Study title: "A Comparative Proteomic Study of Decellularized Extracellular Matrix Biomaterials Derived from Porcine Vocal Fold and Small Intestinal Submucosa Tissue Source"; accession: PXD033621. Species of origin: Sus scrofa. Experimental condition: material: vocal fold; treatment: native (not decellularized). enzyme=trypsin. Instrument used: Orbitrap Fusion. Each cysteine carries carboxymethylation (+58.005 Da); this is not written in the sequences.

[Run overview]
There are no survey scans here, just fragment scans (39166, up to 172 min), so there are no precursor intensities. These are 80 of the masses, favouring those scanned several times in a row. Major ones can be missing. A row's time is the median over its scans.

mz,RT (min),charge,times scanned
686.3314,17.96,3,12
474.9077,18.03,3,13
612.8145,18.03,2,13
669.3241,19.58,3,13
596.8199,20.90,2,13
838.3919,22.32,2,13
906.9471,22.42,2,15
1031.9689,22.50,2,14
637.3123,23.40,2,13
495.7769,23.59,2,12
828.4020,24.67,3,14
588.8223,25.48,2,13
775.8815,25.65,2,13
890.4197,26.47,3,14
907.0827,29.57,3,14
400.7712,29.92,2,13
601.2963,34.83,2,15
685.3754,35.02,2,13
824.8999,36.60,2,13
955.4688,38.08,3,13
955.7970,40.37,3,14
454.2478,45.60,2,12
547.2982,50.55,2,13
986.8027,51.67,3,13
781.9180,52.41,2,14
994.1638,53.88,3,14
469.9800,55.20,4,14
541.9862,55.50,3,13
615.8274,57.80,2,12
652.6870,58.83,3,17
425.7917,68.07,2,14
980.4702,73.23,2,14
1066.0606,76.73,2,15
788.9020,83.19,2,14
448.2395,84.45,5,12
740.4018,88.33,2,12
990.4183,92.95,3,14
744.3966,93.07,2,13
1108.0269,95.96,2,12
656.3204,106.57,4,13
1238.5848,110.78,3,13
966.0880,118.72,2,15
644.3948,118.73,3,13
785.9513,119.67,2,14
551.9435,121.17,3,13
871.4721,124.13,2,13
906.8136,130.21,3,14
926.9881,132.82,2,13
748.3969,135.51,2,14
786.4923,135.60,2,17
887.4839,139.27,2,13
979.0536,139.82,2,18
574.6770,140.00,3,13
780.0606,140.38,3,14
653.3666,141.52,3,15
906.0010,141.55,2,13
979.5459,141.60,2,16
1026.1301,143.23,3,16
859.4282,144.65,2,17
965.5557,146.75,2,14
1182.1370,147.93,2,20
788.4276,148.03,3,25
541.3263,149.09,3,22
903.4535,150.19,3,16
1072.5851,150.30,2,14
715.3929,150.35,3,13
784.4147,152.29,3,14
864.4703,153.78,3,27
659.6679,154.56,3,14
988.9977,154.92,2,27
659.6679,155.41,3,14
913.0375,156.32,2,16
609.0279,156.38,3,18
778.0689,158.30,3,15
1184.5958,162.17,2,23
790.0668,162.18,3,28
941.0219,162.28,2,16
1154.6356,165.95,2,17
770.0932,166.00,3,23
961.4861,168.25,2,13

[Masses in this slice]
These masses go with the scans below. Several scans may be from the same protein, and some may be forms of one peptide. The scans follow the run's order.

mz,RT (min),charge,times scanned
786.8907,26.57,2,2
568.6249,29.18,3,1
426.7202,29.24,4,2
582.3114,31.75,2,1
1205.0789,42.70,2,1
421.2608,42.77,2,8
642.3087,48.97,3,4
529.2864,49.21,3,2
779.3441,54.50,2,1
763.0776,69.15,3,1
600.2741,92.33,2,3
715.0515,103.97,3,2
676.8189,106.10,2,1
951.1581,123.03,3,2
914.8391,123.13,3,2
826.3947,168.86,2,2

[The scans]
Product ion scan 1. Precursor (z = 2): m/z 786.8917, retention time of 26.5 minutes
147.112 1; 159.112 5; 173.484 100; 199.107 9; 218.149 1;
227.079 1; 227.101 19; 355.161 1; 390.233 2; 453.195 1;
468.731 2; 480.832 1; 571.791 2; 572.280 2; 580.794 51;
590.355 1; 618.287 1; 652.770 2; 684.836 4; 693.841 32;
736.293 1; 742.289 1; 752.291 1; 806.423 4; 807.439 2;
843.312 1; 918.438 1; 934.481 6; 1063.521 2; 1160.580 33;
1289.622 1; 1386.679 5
Labelled peaks: 147.11: y(1); 218.15: y(2); 390.23: y(4); 590.36: y(6); 806.42: y(8); 934.48: y(9); 1063.52: y(10); 1160.58: y(11); 580.79: y(11) 2+; 1289.62: y(12); 1386.68: y(13); 693.84: y(13) 2+; 571.79: y(11)-H2O 2+; 572.28: y(11)-NH3 2+; 684.84: y(13)-H2O 2+; 159.11: a(2); 199.11: int. PE-CO; 227.10: int. PE; 355.16: int. PEQ; 453.20: int. PEPE
Putative peptide: SVPEPEQSETVTAAK (prob. 99%)
Protein: General vesicular transport factor p115 (A0A480JSR1)

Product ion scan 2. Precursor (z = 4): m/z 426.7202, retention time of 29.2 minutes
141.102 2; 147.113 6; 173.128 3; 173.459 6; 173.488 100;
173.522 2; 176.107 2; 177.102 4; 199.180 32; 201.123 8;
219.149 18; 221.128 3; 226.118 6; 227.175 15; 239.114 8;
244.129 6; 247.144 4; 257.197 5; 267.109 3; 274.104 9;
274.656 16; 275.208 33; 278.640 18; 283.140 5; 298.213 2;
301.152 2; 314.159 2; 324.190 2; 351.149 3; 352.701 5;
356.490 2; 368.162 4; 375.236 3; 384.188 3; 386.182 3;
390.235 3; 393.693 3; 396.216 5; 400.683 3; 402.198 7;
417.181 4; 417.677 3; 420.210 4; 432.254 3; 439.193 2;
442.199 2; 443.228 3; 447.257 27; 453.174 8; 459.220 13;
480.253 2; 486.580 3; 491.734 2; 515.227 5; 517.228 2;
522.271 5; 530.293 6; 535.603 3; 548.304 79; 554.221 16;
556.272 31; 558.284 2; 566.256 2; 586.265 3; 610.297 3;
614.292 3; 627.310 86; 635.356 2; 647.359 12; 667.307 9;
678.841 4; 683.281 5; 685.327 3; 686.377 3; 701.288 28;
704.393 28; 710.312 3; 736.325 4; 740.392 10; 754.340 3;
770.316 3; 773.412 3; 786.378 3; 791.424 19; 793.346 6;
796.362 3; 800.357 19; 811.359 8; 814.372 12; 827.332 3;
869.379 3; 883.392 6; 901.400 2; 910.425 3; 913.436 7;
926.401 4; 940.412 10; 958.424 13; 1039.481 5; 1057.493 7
Labelled peaks: 147.11: y(1); 275.21: y(2); 390.24: y(3); 447.26: y(4); 548.30: y(5); 274.66: y(5) 2+; 324.19: y(6) 2+; 704.39: y(7); 352.70: y(7) 2+; 791.42: y(8); 396.22: y(8) 2+; 678.84: y(13) 2+; 486.58: y(14) 3+; 535.60: y(15) 3+; 247.14: b(2); 614.29: b(5); 685.33: b(6); 800.36: b(7); 400.68: b(7) 2+; 913.44: b(8); 1057.49: b(10); 257.20: y(2)-H2O; 530.29: y(5)-H2O; 686.38: y(7)-H2O; 773.41: y(8)-H2O; 491.73: b(9)-H2O 2+; 1039.48: b(10)-H2O; 219.15: a(2); 226.12: int. SGV-H2O; 244.13: int. SGV; 274.10: int. TGD; 301.15: int. GDK; 386.18: int. FTH; 402.20: int. TGDK; 439.19: int. THEA; 453.17: int. HEAD; 515.23: int. FTHE
Putative peptide: VFTHEADLSGVTGDKK (prob. 99%)
Protein: a variant or close relative of Serpin A3-8 (LOC396685, A0A4X1SFV1)

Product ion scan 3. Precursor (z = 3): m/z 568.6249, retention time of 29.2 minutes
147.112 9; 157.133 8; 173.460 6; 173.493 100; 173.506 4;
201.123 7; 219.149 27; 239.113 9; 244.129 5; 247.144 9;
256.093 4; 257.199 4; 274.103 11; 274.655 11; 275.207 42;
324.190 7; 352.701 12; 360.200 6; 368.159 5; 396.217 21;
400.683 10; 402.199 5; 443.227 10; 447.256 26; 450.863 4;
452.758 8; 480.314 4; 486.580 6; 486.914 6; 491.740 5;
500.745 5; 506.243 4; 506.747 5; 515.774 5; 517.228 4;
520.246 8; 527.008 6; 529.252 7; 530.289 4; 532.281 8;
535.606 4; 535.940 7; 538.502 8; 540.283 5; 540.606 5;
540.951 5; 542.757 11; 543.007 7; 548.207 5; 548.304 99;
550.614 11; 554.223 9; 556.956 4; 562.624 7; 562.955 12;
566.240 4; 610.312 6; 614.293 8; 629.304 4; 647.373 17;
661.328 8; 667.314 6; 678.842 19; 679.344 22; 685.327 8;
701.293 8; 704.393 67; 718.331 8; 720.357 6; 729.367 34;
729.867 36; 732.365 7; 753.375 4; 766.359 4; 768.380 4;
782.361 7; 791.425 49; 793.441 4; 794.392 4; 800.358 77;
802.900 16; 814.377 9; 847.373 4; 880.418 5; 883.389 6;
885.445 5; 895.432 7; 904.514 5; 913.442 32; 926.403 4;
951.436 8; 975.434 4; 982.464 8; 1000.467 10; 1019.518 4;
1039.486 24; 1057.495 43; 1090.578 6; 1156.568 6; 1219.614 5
Same neutral mass as scan 2, at another charge and at about the same time. Shared peaks include scan 2's y(5) 2+, y(6) 2+, y(7), y(7) 2+, y(8), y(8) 2+, y(13) 2+ and y(14) 3+.
Labelled peaks: 147.11: y(1); 275.21: y(2); 447.26: y(4); 548.30: y(5); 274.66: y(5) 2+; 647.37: y(6); 324.19: y(6) 2+; 704.39: y(7); 352.70: y(7) 2+; 791.43: y(8); 396.22: y(8) 2+; 904.51: y(9); 452.76: y(9) 2+; 1090.58: y(11); 1219.61: y(12); 610.31: y(12) 2+; 678.84: y(13) 2+; 729.37: y(14) 2+; 486.58: y(14) 3+; 802.90: y(15) 2+; 247.14: b(2); 614.29: b(5); 685.33: b(6); 800.36: b(7); 400.68: b(7) 2+; 913.44: b(8); 1000.47: b(9); 500.75: b(9) 2+; 1057.50: b(10); 529.25: b(10) 2+; 1156.57: b(11); 629.30: b(12) 2+; 257.20: y(2)-H2O; 530.29: y(5)-H2O; 720.36: y(14)-H2O 2+; 794.39: y(15)-NH3 2+; 667.31: b(6)-H2O; 895.43: b(8)-H2O; 982.46: b(9)-H2O; 491.74: b(9)-H2O 2+; 1039.49: b(10)-H2O; 520.25: b(10)-H2O 2+; 219.15: a(2); 885.45: a(8); 562.62: precursor-H2O 3+; 562.96: precursor-NH3 3+; 201.12: int. LS; 239.11: int. TH; 244.13: int. DK; 256.09: int. TGD-H2O; 274.10: int. TGD; 368.16: int. THE; 402.20: int. TGDK; 486.91: y(14) 3+ M+1; 679.34: y(13) 2+ M+1; 729.87: y(14) 2+ M+1
Putative peptide: VFTHEADLSGVTGDKK (prob. 99%)
Protein: a variant or close relative of Serpin A3-8 (LOC396685, A0A4X1SFV1)

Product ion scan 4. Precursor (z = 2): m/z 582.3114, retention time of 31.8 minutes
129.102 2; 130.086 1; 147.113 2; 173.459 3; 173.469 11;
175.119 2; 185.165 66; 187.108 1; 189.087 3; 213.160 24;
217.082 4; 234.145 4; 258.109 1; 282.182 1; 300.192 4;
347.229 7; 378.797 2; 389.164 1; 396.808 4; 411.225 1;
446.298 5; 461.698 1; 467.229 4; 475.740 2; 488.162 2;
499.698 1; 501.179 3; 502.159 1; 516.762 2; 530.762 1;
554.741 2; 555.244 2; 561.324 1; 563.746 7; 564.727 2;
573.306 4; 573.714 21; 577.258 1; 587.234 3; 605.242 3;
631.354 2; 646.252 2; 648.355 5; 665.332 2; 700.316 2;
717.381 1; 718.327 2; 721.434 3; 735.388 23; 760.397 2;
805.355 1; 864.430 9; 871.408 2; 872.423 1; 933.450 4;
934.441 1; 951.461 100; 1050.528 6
Labelled peaks: 147.11: y(1); 234.15: y(2); 347.23: y(3); 446.30: y(4); 561.32: y(5); 648.36: y(6); 735.39: y(7); 864.43: y(8); 951.46: y(9); 1050.53: y(10); 213.16: b(2); 300.19: b(3); 718.33: b(7); 129.10: y(1)-H2O; 130.09: y(1)-NH3; 717.38: y(7)-H2O; 933.45: y(9)-H2O; 934.44: y(9)-NH3; 467.23: y(9)-H2O 2+; 516.76: y(10)-H2O 2+; 282.18: b(3)-H2O; 411.23: b(4)-H2O; 700.32: b(7)-H2O; 185.17: a(2); 573.31: precursor-H2O 2+; 187.11: int. VS; 189.09: int. SE-CO; 217.08: int. SE; 389.16: int. SSDV
Putative peptide: LVSESSDVLSK (prob. 99%)
Protein: Keratin, type II cytoskeletal 8 (A0A480KAI2) (or a close relative)

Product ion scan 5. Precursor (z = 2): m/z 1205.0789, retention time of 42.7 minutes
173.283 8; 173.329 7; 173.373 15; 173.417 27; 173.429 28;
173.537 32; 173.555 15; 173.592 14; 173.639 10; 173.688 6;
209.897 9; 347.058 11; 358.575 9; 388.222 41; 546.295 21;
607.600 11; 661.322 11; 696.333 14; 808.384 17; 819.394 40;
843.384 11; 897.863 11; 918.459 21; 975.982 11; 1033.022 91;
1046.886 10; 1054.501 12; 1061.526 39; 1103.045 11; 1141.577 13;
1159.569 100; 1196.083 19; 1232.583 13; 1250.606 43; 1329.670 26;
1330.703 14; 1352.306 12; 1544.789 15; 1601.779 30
Labelled peaks: 388.22: y(4); 546.30: y(6); 661.32: y(7); 819.39: y(9); 918.46: y(10); 1159.57: y(13); 1329.67: y(15); 1544.79: y(17); 1601.78: y(18); 1033.02: y(23) 2+; 1061.53: y(24) 2+; 808.38: b(9); 1250.61: b(14); 1141.58: y(13)-H2O; 975.98: y(22)-NH3 2+; 1103.05: y(25)-H2O 2+; 1232.58: b(14)-H2O; 1196.08: precursor-H2O 2+
Putative peptide: GETGPP[+15.9949]GPVGSQGLP[+15.9949]GAVGTDGTP[+15.9949]GAK (prob. 35%)
Protein: Collagen type V alpha 2 chain (COL5A2, A0A8D0XNT6), if the peptide is right

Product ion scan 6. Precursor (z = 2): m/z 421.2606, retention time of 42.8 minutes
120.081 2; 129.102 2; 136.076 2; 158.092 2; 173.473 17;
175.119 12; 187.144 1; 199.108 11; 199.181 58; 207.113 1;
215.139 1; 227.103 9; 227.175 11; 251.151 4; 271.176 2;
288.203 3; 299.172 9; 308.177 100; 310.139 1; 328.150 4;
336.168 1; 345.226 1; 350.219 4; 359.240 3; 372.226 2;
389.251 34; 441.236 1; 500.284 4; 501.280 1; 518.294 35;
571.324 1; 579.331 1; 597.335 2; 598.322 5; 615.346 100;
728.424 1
Labelled peaks: 175.12: y(1); 288.20: y(2); 389.25: y(3); 518.29: y(4); 615.35: y(5); 308.18: y(5) 2+; 728.42: y(6); 227.18: b(2); 158.09: y(1)-NH3; 271.18: y(2)-NH3; 372.23: y(3)-NH3; 500.28: y(4)-H2O; 597.34: y(5)-H2O; 598.32: y(5)-NH3; 299.17: y(5)-H2O 2+; 199.18: a(2); 187.14: int. TL-CO; 199.11: int. PE-CO; 215.14: int. TL; 227.10: int. PE; 310.14: int. PET-H2O; 328.15: int. PET; 441.24: int. LPET
Putative peptide: LLPETLR (prob. 99%)
Protein: Serpin A3-8 (LOC396685, A0A4X1SFV1)

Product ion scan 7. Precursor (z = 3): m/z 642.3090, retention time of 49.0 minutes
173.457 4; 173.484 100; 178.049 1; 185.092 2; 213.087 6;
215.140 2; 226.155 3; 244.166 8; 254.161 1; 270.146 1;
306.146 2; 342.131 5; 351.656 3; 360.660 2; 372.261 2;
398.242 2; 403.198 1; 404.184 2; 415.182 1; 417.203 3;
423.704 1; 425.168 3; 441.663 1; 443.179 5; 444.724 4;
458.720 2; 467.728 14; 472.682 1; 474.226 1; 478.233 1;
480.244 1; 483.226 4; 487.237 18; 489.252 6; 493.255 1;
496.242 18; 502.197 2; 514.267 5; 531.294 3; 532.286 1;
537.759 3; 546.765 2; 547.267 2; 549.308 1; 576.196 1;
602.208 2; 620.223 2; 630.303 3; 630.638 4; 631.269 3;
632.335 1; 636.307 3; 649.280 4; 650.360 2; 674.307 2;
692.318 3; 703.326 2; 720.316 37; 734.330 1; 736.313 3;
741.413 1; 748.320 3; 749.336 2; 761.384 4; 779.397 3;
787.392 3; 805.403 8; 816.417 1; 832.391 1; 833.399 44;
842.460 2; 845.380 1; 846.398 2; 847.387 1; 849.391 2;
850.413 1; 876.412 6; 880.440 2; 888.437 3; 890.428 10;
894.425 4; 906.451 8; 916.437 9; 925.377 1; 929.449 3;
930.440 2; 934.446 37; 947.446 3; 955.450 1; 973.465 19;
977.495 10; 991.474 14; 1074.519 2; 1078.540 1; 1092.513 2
Labelled peaks: none
Putative peptide: unidentified

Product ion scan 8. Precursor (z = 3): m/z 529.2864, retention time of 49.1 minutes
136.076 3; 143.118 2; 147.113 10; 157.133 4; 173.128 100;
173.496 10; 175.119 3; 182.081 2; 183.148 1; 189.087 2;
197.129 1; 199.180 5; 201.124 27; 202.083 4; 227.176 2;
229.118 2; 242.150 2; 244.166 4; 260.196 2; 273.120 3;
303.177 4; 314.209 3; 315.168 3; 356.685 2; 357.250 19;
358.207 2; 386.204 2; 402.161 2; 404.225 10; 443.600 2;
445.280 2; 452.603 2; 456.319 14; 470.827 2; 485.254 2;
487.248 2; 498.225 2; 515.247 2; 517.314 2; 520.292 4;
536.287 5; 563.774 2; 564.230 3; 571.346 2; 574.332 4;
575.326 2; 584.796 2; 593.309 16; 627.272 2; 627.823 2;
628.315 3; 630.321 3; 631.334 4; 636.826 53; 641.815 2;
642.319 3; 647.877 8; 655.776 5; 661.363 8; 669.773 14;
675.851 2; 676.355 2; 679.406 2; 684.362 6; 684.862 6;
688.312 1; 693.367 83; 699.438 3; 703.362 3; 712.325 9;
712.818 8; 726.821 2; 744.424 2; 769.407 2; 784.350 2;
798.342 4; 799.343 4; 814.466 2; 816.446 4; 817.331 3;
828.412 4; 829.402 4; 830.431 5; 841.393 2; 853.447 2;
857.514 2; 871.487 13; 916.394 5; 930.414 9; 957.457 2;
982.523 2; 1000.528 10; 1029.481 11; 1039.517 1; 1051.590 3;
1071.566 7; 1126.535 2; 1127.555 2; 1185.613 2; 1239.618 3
Labelled peaks: 147.11: y(1); 260.20: y(2); 357.25: y(3); 456.32: y(4); 571.35: y(5); 699.44: y(6); 814.47: y(7); 871.49: y(8); 1000.53: y(9); 1071.57: y(10); 536.29: y(10) 2+; 1185.61: y(11); 593.31: y(11) 2+; 636.83: y(12) 2+; 693.37: y(13) 2+; 201.12: b(2); 314.21: b(3); 982.52: y(9)-H2O; 584.80: y(11)-NH3 2+; 627.82: y(12)-H2O 2+; 628.32: y(12)-NH3 2+; 684.36: y(13)-H2O 2+; 173.13: a(2); 197.13: int. VP; 199.18: int. LL-CO; 202.08: int. SN; 227.18: int. LL; 273.12: int. SNA; 315.17: int. LSN; 386.20: int. LSNA; 402.16: int. SNAE; 684.86: y(13)-H2O 2+ M+1
Putative peptide: SLLSNAEGDKDVPIK (prob. 99%)
Protein: Carbonic anhydrase (CA1, A0A8D0JYP3)

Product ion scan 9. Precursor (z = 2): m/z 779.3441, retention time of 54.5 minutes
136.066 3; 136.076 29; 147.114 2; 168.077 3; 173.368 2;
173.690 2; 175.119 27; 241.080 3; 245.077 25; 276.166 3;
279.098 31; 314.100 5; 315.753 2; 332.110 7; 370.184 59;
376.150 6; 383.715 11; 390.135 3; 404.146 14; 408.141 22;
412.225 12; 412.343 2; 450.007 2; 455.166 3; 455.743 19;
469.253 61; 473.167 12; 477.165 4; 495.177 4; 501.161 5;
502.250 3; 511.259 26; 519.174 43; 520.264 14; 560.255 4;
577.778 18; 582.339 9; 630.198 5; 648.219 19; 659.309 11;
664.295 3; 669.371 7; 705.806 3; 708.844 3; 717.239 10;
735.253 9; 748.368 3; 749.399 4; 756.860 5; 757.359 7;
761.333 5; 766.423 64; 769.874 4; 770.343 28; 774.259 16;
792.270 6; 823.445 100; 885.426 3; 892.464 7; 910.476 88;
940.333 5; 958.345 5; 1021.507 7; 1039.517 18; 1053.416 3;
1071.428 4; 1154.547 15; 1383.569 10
Labelled peaks: none
Putative peptide: not identified

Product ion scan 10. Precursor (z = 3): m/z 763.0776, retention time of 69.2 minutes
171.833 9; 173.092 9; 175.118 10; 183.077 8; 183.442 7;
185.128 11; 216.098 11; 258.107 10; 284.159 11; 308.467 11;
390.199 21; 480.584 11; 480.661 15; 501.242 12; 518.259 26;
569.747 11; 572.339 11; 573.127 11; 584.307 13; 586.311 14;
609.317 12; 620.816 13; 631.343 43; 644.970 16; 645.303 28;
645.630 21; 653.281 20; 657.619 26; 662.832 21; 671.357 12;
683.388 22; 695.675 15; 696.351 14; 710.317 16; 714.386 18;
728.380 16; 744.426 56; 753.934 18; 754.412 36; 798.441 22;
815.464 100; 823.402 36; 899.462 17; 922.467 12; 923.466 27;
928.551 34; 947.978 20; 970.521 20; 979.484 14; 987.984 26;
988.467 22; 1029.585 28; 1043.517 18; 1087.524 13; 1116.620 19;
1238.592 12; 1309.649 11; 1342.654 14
Labelled peaks: 390.20: y(3); 518.26: y(4); 631.34: y(5); 744.43: y(6); 815.46: y(7); 928.55: y(8); 1029.59: y(9); 1116.62: y(10); 173.09: b(2); 970.52: b(9); 586.31: b(11) 2+; 798.44: y(7)-NH3; 620.82: b(12)-H2O 2+; 1342.65: b(13)-NH3; 728.38: b(14)-NH3 2+
Putative peptide: TAIKEQLDASNSTIAILQNEK (prob. 99%)
Protein: General vesicular transport factor p115 (A0A480JSR1)

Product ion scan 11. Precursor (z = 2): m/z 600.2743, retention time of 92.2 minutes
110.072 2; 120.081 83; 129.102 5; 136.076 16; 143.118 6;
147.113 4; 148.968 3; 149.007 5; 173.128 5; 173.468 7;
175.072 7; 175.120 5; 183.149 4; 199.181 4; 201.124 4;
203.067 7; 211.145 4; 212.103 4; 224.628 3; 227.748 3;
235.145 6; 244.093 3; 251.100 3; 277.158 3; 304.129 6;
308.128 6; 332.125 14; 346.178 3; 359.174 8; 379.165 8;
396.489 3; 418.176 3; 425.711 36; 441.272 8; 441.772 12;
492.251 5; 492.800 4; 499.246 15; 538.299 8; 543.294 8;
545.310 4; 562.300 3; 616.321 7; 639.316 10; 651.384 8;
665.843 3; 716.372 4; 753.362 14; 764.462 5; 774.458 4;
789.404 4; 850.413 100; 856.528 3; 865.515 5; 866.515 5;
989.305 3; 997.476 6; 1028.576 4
Labelled peaks: 147.11: y(1); 308.13: y(2); 379.17: y(3); 492.25: y(4); 639.32: y(5); 753.36: y(6); 850.41: y(7); 425.71: y(7) 2+; 997.48: y(8); 499.25: y(8) 2+; 203.07: b(2); 129.10: y(1)-H2O; 332.13: b(3)-H2O; 175.07: a(2); 212.10: int. PN; 359.17: int. FPN; 543.29: int. PNFLA; 120.08: F immonium
Putative peptide: DSFPNFLACK (prob. 99%)
Protein: NADH dehydrogenase [ubiquinone] 1 beta subcomplex subunit 7 (NDUFB7, F1SCH1)

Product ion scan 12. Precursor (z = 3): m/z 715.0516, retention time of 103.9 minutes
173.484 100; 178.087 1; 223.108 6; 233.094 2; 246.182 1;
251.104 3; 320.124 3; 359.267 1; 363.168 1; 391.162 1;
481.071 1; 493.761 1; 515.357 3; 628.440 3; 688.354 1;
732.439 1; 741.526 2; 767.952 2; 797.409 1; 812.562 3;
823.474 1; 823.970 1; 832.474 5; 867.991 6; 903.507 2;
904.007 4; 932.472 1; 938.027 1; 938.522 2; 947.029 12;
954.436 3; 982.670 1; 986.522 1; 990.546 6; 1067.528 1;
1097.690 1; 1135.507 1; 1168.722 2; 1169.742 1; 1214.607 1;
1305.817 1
Labelled peaks: 246.18: y(2); 359.27: y(3); 515.36: y(5); 628.44: y(6); 741.53: y(7); 812.56: y(8); 982.67: y(10); 1097.69: y(11); 1168.72: y(12); 732.44: y(15) 2+; 767.95: y(16) 2+; 832.47: y(17) 2+; 867.99: y(18) 2+; 903.51: y(19) 2+; 947.03: y(20) 2+; 990.55: y(21) 2+; 251.10: b(2); 823.47: y(17)-H2O 2+; 823.97: y(17)-NH3 2+; 938.03: y(20)-H2O 2+; 938.52: y(20)-NH3 2+; 233.09: b(2)-H2O; 320.12: b(3)-H2O; 391.16: b(4)-H2O; 223.11: a(2); 904.01: y(19) 2+ M+1
Putative peptide: YSSAAEAASHADGLAIIGVLVK (prob. 99%)
Protein: Carbonic anhydrase (CA1, A0A8D0JYP3)

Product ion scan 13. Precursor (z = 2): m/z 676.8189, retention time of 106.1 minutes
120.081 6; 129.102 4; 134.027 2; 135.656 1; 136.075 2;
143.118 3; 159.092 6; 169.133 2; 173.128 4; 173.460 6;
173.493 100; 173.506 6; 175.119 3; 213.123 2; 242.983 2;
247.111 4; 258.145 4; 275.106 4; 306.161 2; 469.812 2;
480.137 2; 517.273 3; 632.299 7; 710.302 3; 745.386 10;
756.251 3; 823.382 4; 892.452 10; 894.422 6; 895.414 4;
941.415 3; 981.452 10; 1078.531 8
Labelled peaks: 175.12: y(1); 517.27: y(5); 632.30: y(6); 745.39: y(7); 892.45: y(8); 1078.53: y(9); 275.11: b(2); 247.11: a(2); 120.08: F immonium; 159.09: W immonium
Putative peptide: LCWFLDEAAAR (prob. 99%)
Protein: 6-phosphogluconolactonase (PGLS, A0A4X1UGK7)

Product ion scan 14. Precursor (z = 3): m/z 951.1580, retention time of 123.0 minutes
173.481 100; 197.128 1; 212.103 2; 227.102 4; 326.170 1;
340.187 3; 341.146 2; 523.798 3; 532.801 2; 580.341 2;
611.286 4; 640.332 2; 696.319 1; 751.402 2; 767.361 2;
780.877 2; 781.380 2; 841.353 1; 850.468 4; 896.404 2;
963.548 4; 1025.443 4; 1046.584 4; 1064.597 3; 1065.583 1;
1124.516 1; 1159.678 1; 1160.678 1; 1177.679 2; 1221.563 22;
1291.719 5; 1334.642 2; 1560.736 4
Labelled peaks: 696.32: y(6); 767.36: y(7); 896.40: y(8); 1025.44: y(9); 1124.52: y(10); 1221.56: y(11); 611.29: y(11) 2+; 1334.64: y(12); 1560.74: y(14); 780.88: y(14) 2+; 751.40: b(7); 850.47: b(8); 963.55: b(9); 1064.60: b(10); 1177.68: b(11); 1291.72: b(12); 1046.58: b(10)-H2O; 1159.68: b(11)-H2O; 1160.68: b(11)-NH3; 326.17: int. IPD; 340.19: int. PEL; 341.15: int. NPE; 640.33: int. PDSQVI; 781.38: y(14) 2+ M+1
Putative peptide: LPIPDSQVITINPELPVEEAAEDYAK (prob. 99%)
Protein: 6-phosphogluconolactonase (PGLS, A0A4X1UGK7)

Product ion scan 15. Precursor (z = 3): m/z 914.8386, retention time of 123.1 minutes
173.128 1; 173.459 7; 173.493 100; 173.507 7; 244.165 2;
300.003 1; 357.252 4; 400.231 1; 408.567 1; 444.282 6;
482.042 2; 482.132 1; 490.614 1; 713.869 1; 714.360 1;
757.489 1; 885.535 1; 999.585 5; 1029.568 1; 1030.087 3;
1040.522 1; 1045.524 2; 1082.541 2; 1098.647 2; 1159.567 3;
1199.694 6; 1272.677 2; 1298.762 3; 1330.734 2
Labelled peaks: 357.25: y(3); 444.28: y(4); 757.49: y(7); 885.54: y(8); 999.59: y(9); 1098.65: y(10); 1199.69: y(11); 1298.76: y(12); 1045.52: b(12); 1159.57: b(14); 173.13: a(2)
Putative peptide: SLVGGYGGPSGLGGITAVTVNQSLLSPLK (prob. 90%)
Protein: Keratin, type II cytoskeletal 8 (A0A480KAI2) (or a close relative)

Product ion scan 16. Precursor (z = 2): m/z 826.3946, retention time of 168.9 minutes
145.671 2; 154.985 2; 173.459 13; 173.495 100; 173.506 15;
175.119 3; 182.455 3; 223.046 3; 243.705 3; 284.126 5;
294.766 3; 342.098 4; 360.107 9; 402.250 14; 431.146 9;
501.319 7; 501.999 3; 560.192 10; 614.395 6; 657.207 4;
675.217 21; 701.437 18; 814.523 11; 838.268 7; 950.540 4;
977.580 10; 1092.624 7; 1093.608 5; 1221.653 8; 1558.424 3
Labelled peaks: none
Putative peptide: no peptide assigned

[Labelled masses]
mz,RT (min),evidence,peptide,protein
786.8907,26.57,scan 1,SVPEPEQSETVTAAK,General vesicular transport factor p115 (A0A480JSR1)
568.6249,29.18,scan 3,VFTHEADLSGVTGDKK,a variant or close relative of Serpin A3-8 (A0A4X1SFV1)
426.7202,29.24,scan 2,VFTHEADLSGVTGDKK,a variant or close relative of Serpin A3-8 (A0A4X1SFV1)
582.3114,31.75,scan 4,LVSESSDVLSK,"Keratin, type II cytoskeletal 8 (A0A480KAI2) (or a close relative)"
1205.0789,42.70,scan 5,GETGPP[+15.9949]GPVGSQGLP[+15.9949]GAVGTDGTP[+15.9949]GAK (only a guess),"COL5A2, if the peptide is right"
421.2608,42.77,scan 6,LLPETLR,Serpin A3-8 (A0A4X1SFV1)
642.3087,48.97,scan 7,unlabelled,-
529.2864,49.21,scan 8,SLLSNAEGDKDVPIK,CA1
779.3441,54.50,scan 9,unlabelled,-
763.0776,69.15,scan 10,TAIKEQLDASNSTIAILQNEK,General vesicular transport factor p115 (A0A480JSR1)
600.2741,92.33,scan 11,DSFPNFLACK,NDUFB7
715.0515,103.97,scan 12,YSSAAEAASHADGLAIIGVLVK,CA1
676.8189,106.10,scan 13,LCWFLDEAAAR,PGLS
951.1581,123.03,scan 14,LPIPDSQVITINPELPVEEAAEDYAK,PGLS
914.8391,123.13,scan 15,SLVGGYGGPSGLGGITAVTVNQSLLSPLK,"Keratin, type II cytoskeletal 8 (A0A480KAI2) (or a close relative)"
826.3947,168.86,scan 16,unlabelled,-

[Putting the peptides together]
- Scans 1 and 10: 2 peptides of General vesicular transport factor p115 (A0A480JSR1). These scans cover residues 840-854 and 884-904 of its 974 residues.
- Scans 2, 3 and 6: 2 peptides of Serpin A3-8 (LOC396685, A0A4X1SFV1) or of its close relatives.
- Scans 4 and 15: 2 peptides of Keratin, type II cytoskeletal 8 (A0A480KAI2). These scans cover residues 92-120 and 514-524 of its 524 residues.
- Scans 8 and 12: 2 peptides of Carbonic anhydrase (CA1, A0A8D0JYP3). These scans cover residues 135-156 and 235-249 of its 267 residues.
- Scans 13 and 14: 2 peptides of 6-phosphogluconolactonase (PGLS, A0A4X1UGK7). These scans cover residues 103-128 and 236-246 of its 258 residues.